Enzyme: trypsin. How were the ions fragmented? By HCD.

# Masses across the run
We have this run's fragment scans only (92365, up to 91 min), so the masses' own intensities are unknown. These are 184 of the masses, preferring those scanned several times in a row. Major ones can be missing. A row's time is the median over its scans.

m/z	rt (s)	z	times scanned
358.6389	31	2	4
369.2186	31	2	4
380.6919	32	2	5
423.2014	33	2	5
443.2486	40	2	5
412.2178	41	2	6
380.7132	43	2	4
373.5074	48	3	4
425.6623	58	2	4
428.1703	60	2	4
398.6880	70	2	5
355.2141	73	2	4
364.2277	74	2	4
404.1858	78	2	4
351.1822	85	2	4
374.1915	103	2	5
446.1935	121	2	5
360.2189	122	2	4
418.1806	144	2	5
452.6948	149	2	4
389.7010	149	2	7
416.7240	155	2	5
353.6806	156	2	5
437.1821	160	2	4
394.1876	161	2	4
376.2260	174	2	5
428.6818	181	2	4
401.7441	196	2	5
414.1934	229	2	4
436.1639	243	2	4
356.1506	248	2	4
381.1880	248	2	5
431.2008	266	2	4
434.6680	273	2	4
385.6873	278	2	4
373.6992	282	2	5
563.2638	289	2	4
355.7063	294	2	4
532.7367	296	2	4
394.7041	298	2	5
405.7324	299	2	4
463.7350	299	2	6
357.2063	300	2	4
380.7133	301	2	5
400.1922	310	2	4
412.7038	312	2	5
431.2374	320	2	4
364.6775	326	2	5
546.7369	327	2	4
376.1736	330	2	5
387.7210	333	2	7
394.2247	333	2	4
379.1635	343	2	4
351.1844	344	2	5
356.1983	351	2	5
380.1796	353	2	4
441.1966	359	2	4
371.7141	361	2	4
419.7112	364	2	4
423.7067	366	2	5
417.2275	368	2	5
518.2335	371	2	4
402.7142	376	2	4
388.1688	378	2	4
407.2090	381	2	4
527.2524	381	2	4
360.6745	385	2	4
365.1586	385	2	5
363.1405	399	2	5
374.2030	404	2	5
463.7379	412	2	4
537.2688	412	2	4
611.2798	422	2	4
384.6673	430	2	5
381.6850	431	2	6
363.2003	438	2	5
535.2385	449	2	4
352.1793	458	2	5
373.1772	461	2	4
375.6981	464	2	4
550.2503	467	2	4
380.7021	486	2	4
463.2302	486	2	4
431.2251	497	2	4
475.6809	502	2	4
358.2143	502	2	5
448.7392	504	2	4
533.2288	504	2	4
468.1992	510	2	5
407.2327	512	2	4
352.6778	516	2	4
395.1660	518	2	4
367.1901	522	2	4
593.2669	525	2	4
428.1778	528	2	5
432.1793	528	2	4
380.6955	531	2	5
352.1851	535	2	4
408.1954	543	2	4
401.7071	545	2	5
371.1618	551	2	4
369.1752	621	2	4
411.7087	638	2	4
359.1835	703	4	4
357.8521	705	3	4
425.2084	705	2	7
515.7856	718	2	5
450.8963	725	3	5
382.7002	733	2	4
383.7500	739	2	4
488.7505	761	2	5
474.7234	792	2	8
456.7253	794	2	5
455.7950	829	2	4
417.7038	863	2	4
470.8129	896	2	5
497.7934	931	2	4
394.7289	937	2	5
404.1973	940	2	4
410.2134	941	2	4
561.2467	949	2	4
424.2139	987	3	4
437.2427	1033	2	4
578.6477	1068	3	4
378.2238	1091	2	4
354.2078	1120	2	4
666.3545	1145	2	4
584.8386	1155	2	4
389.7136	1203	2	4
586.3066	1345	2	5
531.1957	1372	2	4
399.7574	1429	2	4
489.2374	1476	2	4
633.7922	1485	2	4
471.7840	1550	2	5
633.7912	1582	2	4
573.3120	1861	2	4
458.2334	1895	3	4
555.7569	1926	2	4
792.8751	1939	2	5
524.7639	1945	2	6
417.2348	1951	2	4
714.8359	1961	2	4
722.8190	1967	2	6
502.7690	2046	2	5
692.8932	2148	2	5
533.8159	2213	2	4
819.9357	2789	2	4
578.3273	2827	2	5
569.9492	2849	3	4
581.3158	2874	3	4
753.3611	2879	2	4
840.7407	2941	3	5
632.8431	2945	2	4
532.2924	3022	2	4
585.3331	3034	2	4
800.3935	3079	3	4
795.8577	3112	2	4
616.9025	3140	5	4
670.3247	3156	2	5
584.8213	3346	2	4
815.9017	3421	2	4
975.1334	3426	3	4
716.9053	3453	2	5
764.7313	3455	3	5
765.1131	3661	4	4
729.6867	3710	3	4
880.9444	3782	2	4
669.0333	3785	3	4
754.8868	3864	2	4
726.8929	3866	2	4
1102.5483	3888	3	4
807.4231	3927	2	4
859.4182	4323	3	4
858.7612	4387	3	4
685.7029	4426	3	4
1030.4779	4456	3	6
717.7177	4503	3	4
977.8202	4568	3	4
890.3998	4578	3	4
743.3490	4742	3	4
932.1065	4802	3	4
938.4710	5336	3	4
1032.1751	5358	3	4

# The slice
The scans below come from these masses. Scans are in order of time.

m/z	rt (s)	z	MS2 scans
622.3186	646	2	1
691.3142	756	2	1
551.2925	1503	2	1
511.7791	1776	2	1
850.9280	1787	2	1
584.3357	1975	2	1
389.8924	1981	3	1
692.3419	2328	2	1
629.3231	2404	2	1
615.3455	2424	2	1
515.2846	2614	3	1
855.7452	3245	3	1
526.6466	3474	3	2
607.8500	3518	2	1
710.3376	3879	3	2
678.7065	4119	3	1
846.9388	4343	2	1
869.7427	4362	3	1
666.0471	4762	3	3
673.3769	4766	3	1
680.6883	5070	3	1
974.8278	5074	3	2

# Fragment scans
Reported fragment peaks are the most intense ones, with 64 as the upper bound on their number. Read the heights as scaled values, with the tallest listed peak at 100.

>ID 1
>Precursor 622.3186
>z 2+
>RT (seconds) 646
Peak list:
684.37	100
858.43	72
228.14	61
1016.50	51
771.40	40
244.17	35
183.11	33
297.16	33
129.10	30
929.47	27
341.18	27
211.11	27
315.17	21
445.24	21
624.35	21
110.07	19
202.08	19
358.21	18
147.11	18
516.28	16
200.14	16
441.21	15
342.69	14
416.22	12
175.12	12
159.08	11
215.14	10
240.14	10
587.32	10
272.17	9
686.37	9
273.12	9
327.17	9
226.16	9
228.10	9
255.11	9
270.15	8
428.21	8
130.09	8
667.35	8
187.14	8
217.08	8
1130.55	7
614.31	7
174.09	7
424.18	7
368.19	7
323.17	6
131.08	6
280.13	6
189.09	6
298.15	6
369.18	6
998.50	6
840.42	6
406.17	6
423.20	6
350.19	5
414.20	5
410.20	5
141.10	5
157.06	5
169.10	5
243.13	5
ID: LNSASSPAASNPK, firm, 99%
Peak assignments:
129.10	y1-H2O
130.09	y1-NH3
131.08	int. SA-CO
141.10	int. PA-CO
147.11	y1
159.08	int. SA
169.10	int. PA
174.09	int. NS-CO
200.14	a2
202.08	int. NS
211.11	b2-NH3
226.16	y2-H2O
228.14	b2
240.14	int. PAA
244.17	y2
255.11	int. NSA-H2O
273.12	int. NSA
297.16	b3-H2O
315.17	b3
327.17	int. SPAA
341.18	y3-NH3
342.69	y7²⁺
358.21	y3
368.19	b4-H2O
369.18	b4-NH3
428.21	y4-NH3
441.21	int. PAASN
445.24	y4
516.28	y5
587.32	y6
667.35	y7-NH3
684.37	y7
771.40	y8
840.42	y9-H2O
858.43	y9
929.47	y10
998.50	y11-H2O
1016.50	y11
1130.55	y12

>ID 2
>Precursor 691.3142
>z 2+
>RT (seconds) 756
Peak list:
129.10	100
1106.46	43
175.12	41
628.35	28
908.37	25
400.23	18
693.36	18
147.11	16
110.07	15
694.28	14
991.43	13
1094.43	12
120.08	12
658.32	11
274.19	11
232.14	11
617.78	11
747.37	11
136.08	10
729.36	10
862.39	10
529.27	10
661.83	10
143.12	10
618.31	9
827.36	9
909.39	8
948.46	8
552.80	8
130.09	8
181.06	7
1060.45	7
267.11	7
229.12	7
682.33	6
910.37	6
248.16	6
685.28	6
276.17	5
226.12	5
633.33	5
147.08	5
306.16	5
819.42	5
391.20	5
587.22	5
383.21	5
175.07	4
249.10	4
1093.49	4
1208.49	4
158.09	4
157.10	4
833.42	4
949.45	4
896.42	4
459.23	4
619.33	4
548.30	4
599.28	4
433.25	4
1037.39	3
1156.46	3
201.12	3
ID: FKDEDESQEVR, firm, 99%
Peak assignments:
120.08	imm(F)
158.09	y1-NH3
175.12	y1
274.19	y2
276.17	b2
391.20	b3
617.78	y10²⁺
618.31	y5
729.36	y6-H2O
747.37	y6
862.39	y7
991.43	y8
1106.46	y9

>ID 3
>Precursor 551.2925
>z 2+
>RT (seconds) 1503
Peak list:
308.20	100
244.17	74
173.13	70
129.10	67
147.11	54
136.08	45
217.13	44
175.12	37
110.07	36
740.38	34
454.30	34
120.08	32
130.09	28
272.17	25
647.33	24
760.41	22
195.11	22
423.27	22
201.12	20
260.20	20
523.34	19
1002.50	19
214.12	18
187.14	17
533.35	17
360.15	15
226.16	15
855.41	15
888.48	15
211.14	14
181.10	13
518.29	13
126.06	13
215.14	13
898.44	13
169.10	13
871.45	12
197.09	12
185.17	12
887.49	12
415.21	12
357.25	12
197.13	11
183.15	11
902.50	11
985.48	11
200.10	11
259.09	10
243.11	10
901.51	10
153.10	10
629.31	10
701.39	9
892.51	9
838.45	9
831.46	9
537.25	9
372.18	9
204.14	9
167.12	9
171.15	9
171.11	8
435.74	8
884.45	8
ID: VNQLEEEIK, firm, 99%
Peak assignments:
129.10	y1-H2O
130.09	y1-NH3
147.11	y1
197.09	b2-NH3
214.12	b2
260.20	y2
372.18	int. LEE
435.74	y7-H2O²⁺
518.29	y4
629.31	y5-H2O
647.33	y5
760.41	y6
871.45	y7-NH3
888.48	y7
985.48	y8-NH3

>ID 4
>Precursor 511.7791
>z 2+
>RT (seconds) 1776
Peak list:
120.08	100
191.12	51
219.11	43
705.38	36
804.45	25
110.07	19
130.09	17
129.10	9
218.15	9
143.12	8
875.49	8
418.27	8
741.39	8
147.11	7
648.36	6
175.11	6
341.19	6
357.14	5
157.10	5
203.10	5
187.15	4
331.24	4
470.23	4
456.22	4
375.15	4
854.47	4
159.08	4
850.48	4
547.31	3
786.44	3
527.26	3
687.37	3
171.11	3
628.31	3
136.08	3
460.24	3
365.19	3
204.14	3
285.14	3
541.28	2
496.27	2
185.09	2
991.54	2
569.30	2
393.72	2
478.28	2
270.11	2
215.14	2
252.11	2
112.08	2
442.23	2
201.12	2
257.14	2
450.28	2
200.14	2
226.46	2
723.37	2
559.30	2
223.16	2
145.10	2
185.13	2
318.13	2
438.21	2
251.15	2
ID: FAVGTESIAK, firm, 99%
Peak assignments:
120.08	imm(F)
129.10	y1-H2O
130.09	y1-NH3
143.12	int. AV-CO
147.11	y1
157.10	int. VG
159.08	int. GT
171.11	int. AV
185.13	int. IA
191.12	a2
200.14	y2-H2O
201.12	y2-NH3
218.15	y2
219.11	b2
318.13	int. TES
331.24	y3
375.15	int. GTES
393.72	y8-H2O²⁺
418.27	y4
547.31	y5
648.36	y6
687.37	y7-H2O
705.38	y7
786.44	y8-H2O
804.45	y8
875.49	y9

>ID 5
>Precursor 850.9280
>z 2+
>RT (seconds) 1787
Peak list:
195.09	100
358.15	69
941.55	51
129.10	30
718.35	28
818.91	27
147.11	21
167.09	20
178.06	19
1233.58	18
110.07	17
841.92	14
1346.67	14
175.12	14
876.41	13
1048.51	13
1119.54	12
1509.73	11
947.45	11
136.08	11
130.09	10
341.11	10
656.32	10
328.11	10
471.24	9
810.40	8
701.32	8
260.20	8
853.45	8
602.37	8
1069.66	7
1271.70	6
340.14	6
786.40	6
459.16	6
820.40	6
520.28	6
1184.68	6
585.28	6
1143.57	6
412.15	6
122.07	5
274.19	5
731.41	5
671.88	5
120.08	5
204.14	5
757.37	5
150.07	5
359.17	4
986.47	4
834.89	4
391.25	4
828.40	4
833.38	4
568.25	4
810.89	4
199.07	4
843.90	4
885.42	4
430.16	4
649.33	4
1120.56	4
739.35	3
ID: EGGDASDKPLEGAVLSR, firm, 99%
Peak assignments:
175.12	y1
341.11	b4-H2O
412.15	b5-H2O
430.16	b5
602.37	y6
671.88	y13²⁺
731.41	y7
786.40	y16²⁺
841.92	p-H2O²⁺
941.55	y9
1184.68	y11
1271.70	y12
1509.73	b16-NH3

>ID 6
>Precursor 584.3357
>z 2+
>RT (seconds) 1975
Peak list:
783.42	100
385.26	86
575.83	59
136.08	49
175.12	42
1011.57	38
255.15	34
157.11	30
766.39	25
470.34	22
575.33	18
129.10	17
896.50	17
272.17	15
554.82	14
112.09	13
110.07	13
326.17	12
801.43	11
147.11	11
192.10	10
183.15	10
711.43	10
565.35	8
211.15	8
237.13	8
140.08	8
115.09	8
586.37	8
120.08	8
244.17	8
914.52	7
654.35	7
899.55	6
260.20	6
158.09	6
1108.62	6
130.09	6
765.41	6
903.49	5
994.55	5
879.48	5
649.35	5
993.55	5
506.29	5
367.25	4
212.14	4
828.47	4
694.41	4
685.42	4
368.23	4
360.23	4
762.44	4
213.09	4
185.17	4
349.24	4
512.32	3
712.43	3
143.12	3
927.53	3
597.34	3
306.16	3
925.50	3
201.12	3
ID: RPLFGPDLPR, firm, 99%
Peak assignments:
112.09	imm(R-NH3)
120.08	imm(F)
157.11	y1-H2O
158.09	y1-NH3
175.12	y1
183.15	int. PL-CO
211.15	int. PL
213.09	int. PD
255.15	y2-NH3
272.17	y2
326.17	int. PDL
349.24	b3-H2O
367.25	b3
368.23	y3-NH3
385.26	y3
506.29	y9²⁺
575.33	p-H2O²⁺
575.83	p-NH3²⁺
597.34	y5
654.35	y6
765.41	b7-H2O
766.39	b7-NH3
783.42	b7
801.43	y7
879.48	b8-NH3
896.50	b8
914.52	y8
993.55	b9
994.55	y9-NH3
1011.57	y9

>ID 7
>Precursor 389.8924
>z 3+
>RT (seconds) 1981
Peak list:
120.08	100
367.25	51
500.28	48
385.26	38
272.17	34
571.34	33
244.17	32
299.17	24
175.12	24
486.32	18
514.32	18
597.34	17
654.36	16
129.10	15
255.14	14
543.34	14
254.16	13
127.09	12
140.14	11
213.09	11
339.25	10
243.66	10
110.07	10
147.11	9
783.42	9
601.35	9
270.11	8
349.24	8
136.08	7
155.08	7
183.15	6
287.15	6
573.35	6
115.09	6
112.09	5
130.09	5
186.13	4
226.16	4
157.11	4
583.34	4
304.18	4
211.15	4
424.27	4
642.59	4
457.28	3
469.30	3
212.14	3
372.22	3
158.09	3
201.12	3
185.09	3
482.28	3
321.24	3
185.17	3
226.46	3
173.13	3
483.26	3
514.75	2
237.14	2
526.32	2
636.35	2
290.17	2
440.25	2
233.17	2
The same neutral mass as scan 6, at another charge and at about the same time. The peaks in common include scan 6's b3, b7, y1, y2, y3, y5 and y6.
ID: RPLFGPDLPR, firm, 99%
Peak assignments:
112.09	imm(R-NH3)
120.08	imm(F)
127.09	int. GP-CO
155.08	int. GP
157.11	y1-H2O
158.09	y1-NH3
175.12	y1
183.15	int. PL-CO
185.09	int. PD-CO
211.15	int. PL
213.09	int. PD
237.14	b2-NH3
254.16	b2
255.14	y2-NH3
270.11	int. GPD
272.17	y2
290.17	y5-H2O²⁺
299.17	y5²⁺
339.25	a3
349.24	b3-H2O
367.25	b3
385.26	y3
482.28	y4-H2O
486.32	a4
500.28	y4
514.32	b4
543.34	a5
571.34	b5
597.34	y5
636.35	y6-H2O
654.36	y6
783.42	b7

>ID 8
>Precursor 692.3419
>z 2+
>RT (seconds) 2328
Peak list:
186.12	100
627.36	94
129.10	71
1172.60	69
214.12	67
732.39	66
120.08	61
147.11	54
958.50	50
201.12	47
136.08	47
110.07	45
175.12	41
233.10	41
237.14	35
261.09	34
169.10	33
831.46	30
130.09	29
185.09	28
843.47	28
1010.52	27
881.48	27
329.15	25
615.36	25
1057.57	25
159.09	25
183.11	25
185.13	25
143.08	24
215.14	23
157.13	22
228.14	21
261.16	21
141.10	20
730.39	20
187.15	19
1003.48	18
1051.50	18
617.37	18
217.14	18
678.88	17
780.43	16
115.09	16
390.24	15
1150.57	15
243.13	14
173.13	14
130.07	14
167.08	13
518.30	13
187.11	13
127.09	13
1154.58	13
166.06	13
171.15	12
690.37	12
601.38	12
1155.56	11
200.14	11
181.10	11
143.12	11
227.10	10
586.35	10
ID: EMIETYVQTAAK, firm, 99%
Peak assignments:
129.10	y1-H2O
130.09	y1-NH3
136.08	imm(Y)
147.11	y1
200.14	y2-H2O
201.12	y2-NH3
233.10	a2
261.09	b2
390.24	y4
518.30	y5
617.37	y6
780.43	y7
881.48	y8
1010.52	y9

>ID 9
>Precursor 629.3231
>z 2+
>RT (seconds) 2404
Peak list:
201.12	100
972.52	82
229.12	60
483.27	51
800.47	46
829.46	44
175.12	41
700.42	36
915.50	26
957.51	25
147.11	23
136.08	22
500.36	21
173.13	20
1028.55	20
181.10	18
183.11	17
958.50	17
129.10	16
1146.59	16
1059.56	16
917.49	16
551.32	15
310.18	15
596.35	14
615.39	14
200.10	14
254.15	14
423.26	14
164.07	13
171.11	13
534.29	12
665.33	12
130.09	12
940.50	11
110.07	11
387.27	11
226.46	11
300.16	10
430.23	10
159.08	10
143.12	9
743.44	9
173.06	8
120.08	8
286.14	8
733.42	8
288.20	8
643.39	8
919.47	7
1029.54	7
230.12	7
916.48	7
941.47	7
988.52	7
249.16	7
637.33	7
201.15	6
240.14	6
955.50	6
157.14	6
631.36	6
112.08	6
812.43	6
ID: GDIGDGQDILVR, firm, 99%
Peak assignments:
173.06	b2
175.12	y1
286.14	b3
387.27	y3
500.36	y4
615.39	y5
800.47	y7
915.50	y8
972.52	y9

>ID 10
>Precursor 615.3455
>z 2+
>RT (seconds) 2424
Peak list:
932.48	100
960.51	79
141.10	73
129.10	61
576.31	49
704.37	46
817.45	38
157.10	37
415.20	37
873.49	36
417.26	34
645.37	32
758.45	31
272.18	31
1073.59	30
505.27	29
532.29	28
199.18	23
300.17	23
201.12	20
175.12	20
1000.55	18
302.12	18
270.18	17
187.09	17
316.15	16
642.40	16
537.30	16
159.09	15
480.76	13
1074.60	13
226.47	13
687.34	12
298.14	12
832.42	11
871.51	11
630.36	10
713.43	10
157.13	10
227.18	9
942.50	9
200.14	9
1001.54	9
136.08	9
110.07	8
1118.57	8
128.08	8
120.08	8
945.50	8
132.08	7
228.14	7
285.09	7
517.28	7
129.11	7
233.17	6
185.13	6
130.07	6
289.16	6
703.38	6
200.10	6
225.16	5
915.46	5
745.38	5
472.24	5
ID: GVLSDLLDNRK, firm, 99%
Peak assignments:
129.10	a2
129.11	imm(R)
157.10	b2
270.18	b3
298.14	int. LSD-H2O
316.15	int. LSD
417.26	y3
472.24	b5
480.76	y8²⁺
532.29	y4
537.30	y9²⁺
645.37	y5
758.45	y6
873.49	y7
942.50	y8-H2O
960.51	y8
1073.59	y9
Likely interfering peptide: LWDLQAGTTAR (2+, m/z 616.32): y1 175.12, b2 300.17, b3 415.20, y5 505.27, y6 576.31, y7 704.37, y8 817.45, y9 932.48

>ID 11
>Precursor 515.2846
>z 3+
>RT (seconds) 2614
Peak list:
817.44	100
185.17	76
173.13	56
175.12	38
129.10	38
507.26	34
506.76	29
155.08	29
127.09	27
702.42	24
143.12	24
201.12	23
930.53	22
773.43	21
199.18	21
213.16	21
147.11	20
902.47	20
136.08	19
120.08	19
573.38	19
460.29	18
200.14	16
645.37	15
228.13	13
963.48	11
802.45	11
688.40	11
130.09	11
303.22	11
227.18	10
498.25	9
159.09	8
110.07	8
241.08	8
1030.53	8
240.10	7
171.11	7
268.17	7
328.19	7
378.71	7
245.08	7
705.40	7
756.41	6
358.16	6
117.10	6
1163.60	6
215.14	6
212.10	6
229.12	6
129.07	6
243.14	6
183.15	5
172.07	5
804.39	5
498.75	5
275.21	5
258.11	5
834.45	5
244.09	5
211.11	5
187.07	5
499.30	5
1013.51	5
ID: GPLLSIEEMEAVKK, good, 90%
Peak assignments:
127.09	a2
129.10	y1-H2O
130.09	y1-NH3
147.11	y1
155.08	b2
268.17	b3
275.21	y2
705.40	y6
834.45	y7
963.48	y8
1163.60	y10

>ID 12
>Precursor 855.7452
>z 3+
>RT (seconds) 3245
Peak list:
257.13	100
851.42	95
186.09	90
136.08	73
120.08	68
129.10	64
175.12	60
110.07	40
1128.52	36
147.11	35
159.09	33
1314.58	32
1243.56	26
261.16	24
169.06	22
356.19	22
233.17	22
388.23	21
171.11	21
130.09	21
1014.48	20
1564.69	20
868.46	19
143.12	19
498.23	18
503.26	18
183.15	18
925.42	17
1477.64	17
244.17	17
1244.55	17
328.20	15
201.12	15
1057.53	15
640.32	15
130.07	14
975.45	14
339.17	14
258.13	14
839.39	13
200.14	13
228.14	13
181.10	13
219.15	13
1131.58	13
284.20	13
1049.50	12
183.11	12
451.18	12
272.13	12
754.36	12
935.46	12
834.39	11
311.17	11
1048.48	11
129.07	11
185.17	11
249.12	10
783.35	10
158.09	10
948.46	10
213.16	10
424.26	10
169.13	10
ID: GQAVLFVGDLSYADNYPNHDNVR as its M+1 isotope, firm, 99%
Peak assignments:
110.07	imm(H)
120.08	imm(F)
136.08	imm(Y)
143.12	int. AV-CO
158.09	a2
169.06	b2-NH3
171.11	int. AV
175.12	y1
183.11	int. LS-H2O
185.17	int. VL-CO
186.09	b2
201.12	int. LS
213.16	int. VL
233.17	int. LF-CO
257.13	b3
261.16	int. LF
272.13	int. VGD
284.20	int. AVL
328.20	a4
339.17	b4-NH3
356.19	b4
388.23	y3
503.26	y4
640.32	y5
754.36	y6
834.39	y7-NH3
839.39	y14²⁺
851.42	y7
925.42	y16²⁺
1014.48	y8
1048.48	y18²⁺
1128.52	y9
1243.56	y10
1314.58	y11
1477.64	y12
1564.69	y13

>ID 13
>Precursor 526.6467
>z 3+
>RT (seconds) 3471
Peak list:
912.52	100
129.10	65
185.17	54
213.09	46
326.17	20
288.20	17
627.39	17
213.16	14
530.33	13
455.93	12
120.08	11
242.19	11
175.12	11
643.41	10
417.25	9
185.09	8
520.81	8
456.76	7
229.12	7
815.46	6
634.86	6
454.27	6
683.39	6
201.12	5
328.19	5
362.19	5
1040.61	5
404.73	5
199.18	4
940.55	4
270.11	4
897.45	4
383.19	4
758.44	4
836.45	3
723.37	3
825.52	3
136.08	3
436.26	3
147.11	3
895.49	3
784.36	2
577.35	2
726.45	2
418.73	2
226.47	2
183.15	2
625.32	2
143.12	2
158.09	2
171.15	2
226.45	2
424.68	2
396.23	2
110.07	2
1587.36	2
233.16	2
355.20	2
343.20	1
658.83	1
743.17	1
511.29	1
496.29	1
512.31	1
ID: VLPDLKPGDIIELR, firm, 99%
Peak assignments:
158.09	y1-NH3
175.12	y1
185.09	int. PD-CO
185.17	a2
201.12	int. DL-CO
213.09	int. PD
213.16	b2
229.12	int. DL
242.19	int. LK
270.11	int. PGD
288.20	y2
326.17	int. LPD
383.19	int. PGDI
417.25	y3
454.27	int. PDLK
455.93	y12³⁺
456.76	y8²⁺
520.81	y9²⁺
530.33	y4
577.35	y10²⁺
625.32	int. PGDIIE
634.86	y11²⁺
643.41	y5
683.39	y12²⁺
758.44	y6
815.46	y7
895.49	y8-NH3
912.52	y8
1040.61	y9

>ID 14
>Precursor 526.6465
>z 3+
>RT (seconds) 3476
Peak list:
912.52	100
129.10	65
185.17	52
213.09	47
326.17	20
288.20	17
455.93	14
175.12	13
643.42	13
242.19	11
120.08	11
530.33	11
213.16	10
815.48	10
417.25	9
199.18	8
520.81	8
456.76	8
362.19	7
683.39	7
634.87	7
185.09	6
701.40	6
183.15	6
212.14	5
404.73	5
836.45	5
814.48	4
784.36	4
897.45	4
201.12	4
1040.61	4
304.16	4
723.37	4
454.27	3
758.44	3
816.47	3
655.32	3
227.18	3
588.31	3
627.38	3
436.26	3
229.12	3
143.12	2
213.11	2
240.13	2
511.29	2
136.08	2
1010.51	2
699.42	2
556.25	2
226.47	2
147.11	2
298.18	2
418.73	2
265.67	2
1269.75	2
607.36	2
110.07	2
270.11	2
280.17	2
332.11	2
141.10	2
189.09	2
Same precursor as scan 13 and at about the same time. Shared peaks include scan 13's y7, y8, y8²⁺, y9, y9²⁺, y11²⁺, y12²⁺ and y12³⁺.
ID: VLPDLKPGDIIELR, firm, 99%
Peak assignments:
175.12	y1
185.09	int. PD-CO
185.17	a2
199.18	int. II-CO
201.12	int. DL-CO
213.09	int. PD
213.16	b2
227.18	int. II
229.12	int. DL
242.19	int. LK
265.67	y4²⁺
270.11	int. PGD
288.20	y2
326.17	int. LPD
417.25	y3
454.27	int. PDLK
455.93	y12³⁺
456.76	y8²⁺
520.81	y9²⁺
530.33	y4
634.87	y11²⁺
643.42	y5
683.39	y12²⁺
758.44	y6
815.48	y7
912.52	y8
1040.61	y9

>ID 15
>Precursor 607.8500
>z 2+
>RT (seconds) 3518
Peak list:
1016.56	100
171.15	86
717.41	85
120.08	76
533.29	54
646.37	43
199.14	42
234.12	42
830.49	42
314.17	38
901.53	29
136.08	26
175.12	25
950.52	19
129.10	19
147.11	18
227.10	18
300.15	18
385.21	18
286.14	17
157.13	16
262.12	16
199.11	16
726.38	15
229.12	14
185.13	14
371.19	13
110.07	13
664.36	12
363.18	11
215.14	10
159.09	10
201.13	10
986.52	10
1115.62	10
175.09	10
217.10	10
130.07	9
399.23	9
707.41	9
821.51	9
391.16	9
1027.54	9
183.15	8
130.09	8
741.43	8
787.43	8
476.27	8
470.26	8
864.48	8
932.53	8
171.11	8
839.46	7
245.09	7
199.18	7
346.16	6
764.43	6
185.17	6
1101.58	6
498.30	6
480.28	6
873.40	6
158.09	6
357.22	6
ID: VVDALAIGLGMR, firm, 99%
Peak assignments:
157.13	int. AL-CO
158.09	y1-NH3
171.11	int. IG
171.15	a2
175.12	y1
185.13	int. AL
199.14	b2
286.14	int. VDA
300.15	int. DAL
314.17	b3
346.16	y3-NH3
363.18	y3
385.21	b4
399.23	int. VDAL
476.27	y4
480.28	b5-H2O
533.29	y5
646.37	y6
717.41	y7
830.49	y8
901.53	y9
1016.56	y10
1115.62	y11

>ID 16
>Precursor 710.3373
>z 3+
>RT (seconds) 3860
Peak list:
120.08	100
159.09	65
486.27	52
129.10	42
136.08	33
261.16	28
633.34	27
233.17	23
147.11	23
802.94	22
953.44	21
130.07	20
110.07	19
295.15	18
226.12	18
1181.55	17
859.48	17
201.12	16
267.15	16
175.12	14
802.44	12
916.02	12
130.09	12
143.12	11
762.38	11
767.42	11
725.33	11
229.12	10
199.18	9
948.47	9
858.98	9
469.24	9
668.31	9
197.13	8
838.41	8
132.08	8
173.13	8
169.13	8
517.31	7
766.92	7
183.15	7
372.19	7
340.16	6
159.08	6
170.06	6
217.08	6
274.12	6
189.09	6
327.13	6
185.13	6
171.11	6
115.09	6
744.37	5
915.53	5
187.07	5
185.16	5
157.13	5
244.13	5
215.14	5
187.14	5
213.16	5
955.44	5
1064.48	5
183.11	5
ID: KYNFDGIDLDWEFPQNK, firm, 99%
Peak assignments:
120.08	imm(F)
129.10	y1-H2O
130.09	y1-NH3
136.08	imm(Y)
143.12	int. GI-CO
147.11	y1
159.09	imm(W)
171.11	int. GI
201.12	int. ID-CO
226.12	int. PQ
229.12	int. ID
244.13	y2-NH3
261.16	y2
340.16	int. PQN
372.19	y3-NH3
469.24	y4-NH3
486.27	y4
633.34	y5
668.31	b5
725.33	b6
744.37	y6-H2O
762.38	y6
838.41	b7
948.47	y7
953.44	b8
1181.55	b10

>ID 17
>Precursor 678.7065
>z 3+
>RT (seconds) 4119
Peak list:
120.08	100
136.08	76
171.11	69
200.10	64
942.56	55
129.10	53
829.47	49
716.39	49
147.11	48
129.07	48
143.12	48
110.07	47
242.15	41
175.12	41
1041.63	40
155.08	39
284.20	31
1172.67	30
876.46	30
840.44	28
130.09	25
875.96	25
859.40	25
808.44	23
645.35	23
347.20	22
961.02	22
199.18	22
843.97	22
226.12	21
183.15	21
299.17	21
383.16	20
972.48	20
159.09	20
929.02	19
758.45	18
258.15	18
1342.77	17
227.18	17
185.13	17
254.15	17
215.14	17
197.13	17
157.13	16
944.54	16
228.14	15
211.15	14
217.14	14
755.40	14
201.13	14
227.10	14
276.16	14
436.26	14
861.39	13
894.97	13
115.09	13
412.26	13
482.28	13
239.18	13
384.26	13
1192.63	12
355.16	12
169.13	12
ID: no confident match

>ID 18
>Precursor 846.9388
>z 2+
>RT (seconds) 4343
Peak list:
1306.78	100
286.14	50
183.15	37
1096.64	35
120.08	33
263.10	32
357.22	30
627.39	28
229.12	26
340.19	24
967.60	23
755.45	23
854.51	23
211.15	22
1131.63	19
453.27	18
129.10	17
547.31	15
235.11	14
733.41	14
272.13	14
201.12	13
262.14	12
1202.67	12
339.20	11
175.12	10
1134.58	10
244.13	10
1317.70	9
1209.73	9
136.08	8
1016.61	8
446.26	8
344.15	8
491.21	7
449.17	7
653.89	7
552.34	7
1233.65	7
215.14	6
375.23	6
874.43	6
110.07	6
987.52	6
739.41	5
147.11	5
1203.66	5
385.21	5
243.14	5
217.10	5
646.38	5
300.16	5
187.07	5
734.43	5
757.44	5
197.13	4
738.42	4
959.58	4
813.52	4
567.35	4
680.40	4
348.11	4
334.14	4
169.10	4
ID: FDIDAN[+0.9840]GILSVTAIDK, firm, 99%
Peak assignments:
120.08	imm(F)
129.10	y1-H2O
147.11	y1
235.11	a2
244.13	y2-H2O
262.14	y2
263.10	b2
286.14	int. N[+0.9840]GI
300.16	int. IDA
344.15	int. DID
357.22	y3-H2O
375.23	y3
446.26	y4
491.21	b4
547.31	y5
646.38	y6
733.41	y7
959.58	y9
1016.61	y10
1131.63	y11
1202.67	y12
1317.70	y13

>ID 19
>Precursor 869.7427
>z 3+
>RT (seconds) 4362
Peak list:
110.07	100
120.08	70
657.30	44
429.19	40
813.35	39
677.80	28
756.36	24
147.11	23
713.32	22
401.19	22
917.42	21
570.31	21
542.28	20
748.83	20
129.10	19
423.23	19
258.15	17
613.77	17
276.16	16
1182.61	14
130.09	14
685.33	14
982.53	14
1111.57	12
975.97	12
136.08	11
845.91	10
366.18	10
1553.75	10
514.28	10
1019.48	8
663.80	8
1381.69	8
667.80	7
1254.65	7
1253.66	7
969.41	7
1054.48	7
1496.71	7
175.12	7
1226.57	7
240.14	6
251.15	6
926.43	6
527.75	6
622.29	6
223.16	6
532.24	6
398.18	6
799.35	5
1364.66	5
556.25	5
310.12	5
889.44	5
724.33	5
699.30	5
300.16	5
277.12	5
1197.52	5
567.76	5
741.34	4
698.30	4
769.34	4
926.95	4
ID: SGFHIDPYHGDQAAELLADFFEK, firm, 99%
Peak assignments:
110.07	imm(H)
120.08	imm(F)
129.10	y1-H2O
130.09	y1-NH3
136.08	imm(Y)
147.11	y1
223.16	int. HI-CO
251.15	int. HI
258.15	y2-H2O
276.16	y2
277.12	int. FE
300.16	int. LAD
310.12	int. HGD
366.18	int. HID
401.19	a4
423.23	y3
429.19	b4
514.28	a5
527.75	b9²⁺
542.28	b5
556.25	b10²⁺
613.77	b11²⁺
657.30	b6
677.80	b12²⁺
685.33	y5
713.32	b13²⁺
748.83	b14²⁺
756.36	y6
813.35	b15²⁺
845.91	y15²⁺
917.42	b8
975.97	y17²⁺
982.53	y8
1019.48	b19²⁺
1054.48	b9
1111.57	y9
1182.61	y10
1253.66	y11
1254.65	y11+i
1553.75	y14

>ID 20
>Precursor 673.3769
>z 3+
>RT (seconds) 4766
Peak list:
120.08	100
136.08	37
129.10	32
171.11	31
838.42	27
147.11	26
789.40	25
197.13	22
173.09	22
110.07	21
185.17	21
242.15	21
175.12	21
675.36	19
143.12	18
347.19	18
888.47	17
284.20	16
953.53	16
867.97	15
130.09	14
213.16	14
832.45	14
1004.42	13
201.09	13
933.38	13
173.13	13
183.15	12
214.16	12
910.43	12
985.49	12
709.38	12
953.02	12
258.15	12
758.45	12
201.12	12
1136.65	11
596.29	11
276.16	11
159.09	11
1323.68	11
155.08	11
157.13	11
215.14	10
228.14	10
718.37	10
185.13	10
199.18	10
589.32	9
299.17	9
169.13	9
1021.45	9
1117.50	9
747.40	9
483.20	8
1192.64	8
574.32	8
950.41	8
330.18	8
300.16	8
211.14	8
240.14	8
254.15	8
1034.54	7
ID: no confident match

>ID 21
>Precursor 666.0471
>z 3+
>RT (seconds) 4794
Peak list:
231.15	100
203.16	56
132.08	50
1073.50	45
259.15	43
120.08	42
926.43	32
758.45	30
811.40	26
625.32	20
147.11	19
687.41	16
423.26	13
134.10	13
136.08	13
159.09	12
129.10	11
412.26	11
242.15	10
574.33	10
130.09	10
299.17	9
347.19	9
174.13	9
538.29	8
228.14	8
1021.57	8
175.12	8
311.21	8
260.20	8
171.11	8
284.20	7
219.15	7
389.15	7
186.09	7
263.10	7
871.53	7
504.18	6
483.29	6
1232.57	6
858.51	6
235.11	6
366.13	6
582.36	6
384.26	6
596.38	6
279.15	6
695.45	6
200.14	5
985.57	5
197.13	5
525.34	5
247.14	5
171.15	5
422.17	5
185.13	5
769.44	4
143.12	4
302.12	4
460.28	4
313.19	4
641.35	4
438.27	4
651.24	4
ID: IGLAGLAVMGQNLALNIAEK, firm, 99%
Peak assignments:
129.10	y1-H2O
130.09	y1-NH3
143.12	a2
147.11	y1
171.11	b2
279.15	y5-NH3²⁺
284.20	b3
347.19	y3
384.26	a5
412.26	b5
460.28	y4
525.34	b6
574.33	y5
596.38	b7
687.41	y6
695.45	b8
758.45	y7
871.53	y8
985.57	y9

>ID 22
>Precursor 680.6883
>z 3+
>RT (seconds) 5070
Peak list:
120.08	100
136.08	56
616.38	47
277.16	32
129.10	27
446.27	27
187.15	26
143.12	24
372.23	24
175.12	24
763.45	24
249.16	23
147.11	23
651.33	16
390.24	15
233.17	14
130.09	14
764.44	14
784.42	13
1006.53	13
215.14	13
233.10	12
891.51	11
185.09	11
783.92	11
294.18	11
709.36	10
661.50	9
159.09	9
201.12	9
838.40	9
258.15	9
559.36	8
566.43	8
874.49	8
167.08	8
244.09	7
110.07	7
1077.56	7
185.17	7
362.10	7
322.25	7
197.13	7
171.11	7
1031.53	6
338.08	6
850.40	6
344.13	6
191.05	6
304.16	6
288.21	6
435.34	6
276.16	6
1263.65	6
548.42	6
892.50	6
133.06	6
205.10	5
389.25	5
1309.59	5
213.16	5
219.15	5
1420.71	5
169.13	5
ID: LYLVMDDLADQFGIGTLR, firm, 99%
Peak assignments:
120.08	imm(F)
136.08	imm(Y)
143.12	int. GI-CO
171.11	int. GI
175.12	y1
185.17	int. LV-CO
187.15	int. TL-CO
197.13	int. TL-H2O
205.10	int. FG
213.16	int. LV
215.14	int. TL
244.09	int. DQ
249.16	a2
277.16	b2
288.21	y2
362.10	int. MDD
372.23	b3-H2O
389.25	y3
390.24	b3
446.27	y4
559.36	y5
616.38	y6
763.45	y7
850.40	b7
874.49	y8-NH3
891.51	y8
1006.53	y9
1077.56	y10
1420.71	y13

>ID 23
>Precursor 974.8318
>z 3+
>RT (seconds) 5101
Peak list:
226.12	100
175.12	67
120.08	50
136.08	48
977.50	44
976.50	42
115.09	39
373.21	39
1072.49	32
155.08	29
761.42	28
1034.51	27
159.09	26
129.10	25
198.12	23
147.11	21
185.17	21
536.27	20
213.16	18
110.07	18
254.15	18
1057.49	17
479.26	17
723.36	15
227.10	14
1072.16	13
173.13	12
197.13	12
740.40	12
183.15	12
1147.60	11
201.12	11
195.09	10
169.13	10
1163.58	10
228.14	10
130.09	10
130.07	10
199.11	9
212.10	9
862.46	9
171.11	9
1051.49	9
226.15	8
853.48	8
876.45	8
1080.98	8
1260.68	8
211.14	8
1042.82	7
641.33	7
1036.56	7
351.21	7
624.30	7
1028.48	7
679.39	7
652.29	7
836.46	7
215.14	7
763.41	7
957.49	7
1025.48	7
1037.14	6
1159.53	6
ID: VIENANVIMATYEDVLLGDVQVYPEK, firm, 99%
Peak assignments:
129.10	y1-H2O
130.07	y2-NH3²⁺
130.09	y1-NH3
136.08	imm(Y)
147.11	y1
185.17	a2
213.16	b2
373.21	y3
536.27	y4
624.30	b6-NH3
641.33	b6
723.36	b7-NH3
740.40	b7
763.41	y6
836.46	b8-NH3
853.48	b8
862.46	y7
977.50	y8
1034.51	y9
1147.60	y10
1260.68	y11

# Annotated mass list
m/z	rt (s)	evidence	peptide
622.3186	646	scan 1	LNSASSPAASNPK
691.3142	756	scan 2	FKDEDESQEVR
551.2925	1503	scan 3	VNQLEEEIK
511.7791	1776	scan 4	FAVGTESIAK
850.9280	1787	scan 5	EGGDASDKPLEGAVLSR
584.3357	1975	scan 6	RPLFGPDLPR
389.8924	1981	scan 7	RPLFGPDLPR
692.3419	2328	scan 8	EMIETYVQTAAK
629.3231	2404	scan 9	GDIGDGQDILVR
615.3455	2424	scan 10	GVLSDLLDNRK
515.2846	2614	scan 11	GPLLSIEEMEAVKK
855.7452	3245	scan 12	GQAVLFVGDLSYADNYPNHDNVR as its M+1 isotope
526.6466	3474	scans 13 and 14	VLPDLKPGDIIELR
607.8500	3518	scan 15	VVDALAIGLGMR
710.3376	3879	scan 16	KYNFDGIDLDWEFPQNK
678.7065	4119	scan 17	unknown
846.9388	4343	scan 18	FDIDAN[+0.9840]GILSVTAIDK
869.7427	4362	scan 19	SGFHIDPYHGDQAAELLADFFEK
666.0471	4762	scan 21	IGLAGLAVMGQNLALNIAEK
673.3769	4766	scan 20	unknown
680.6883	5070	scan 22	LYLVMDDLADQFGIGTLR
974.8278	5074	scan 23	VIENANVIMATYEDVLLGDVQVYPEK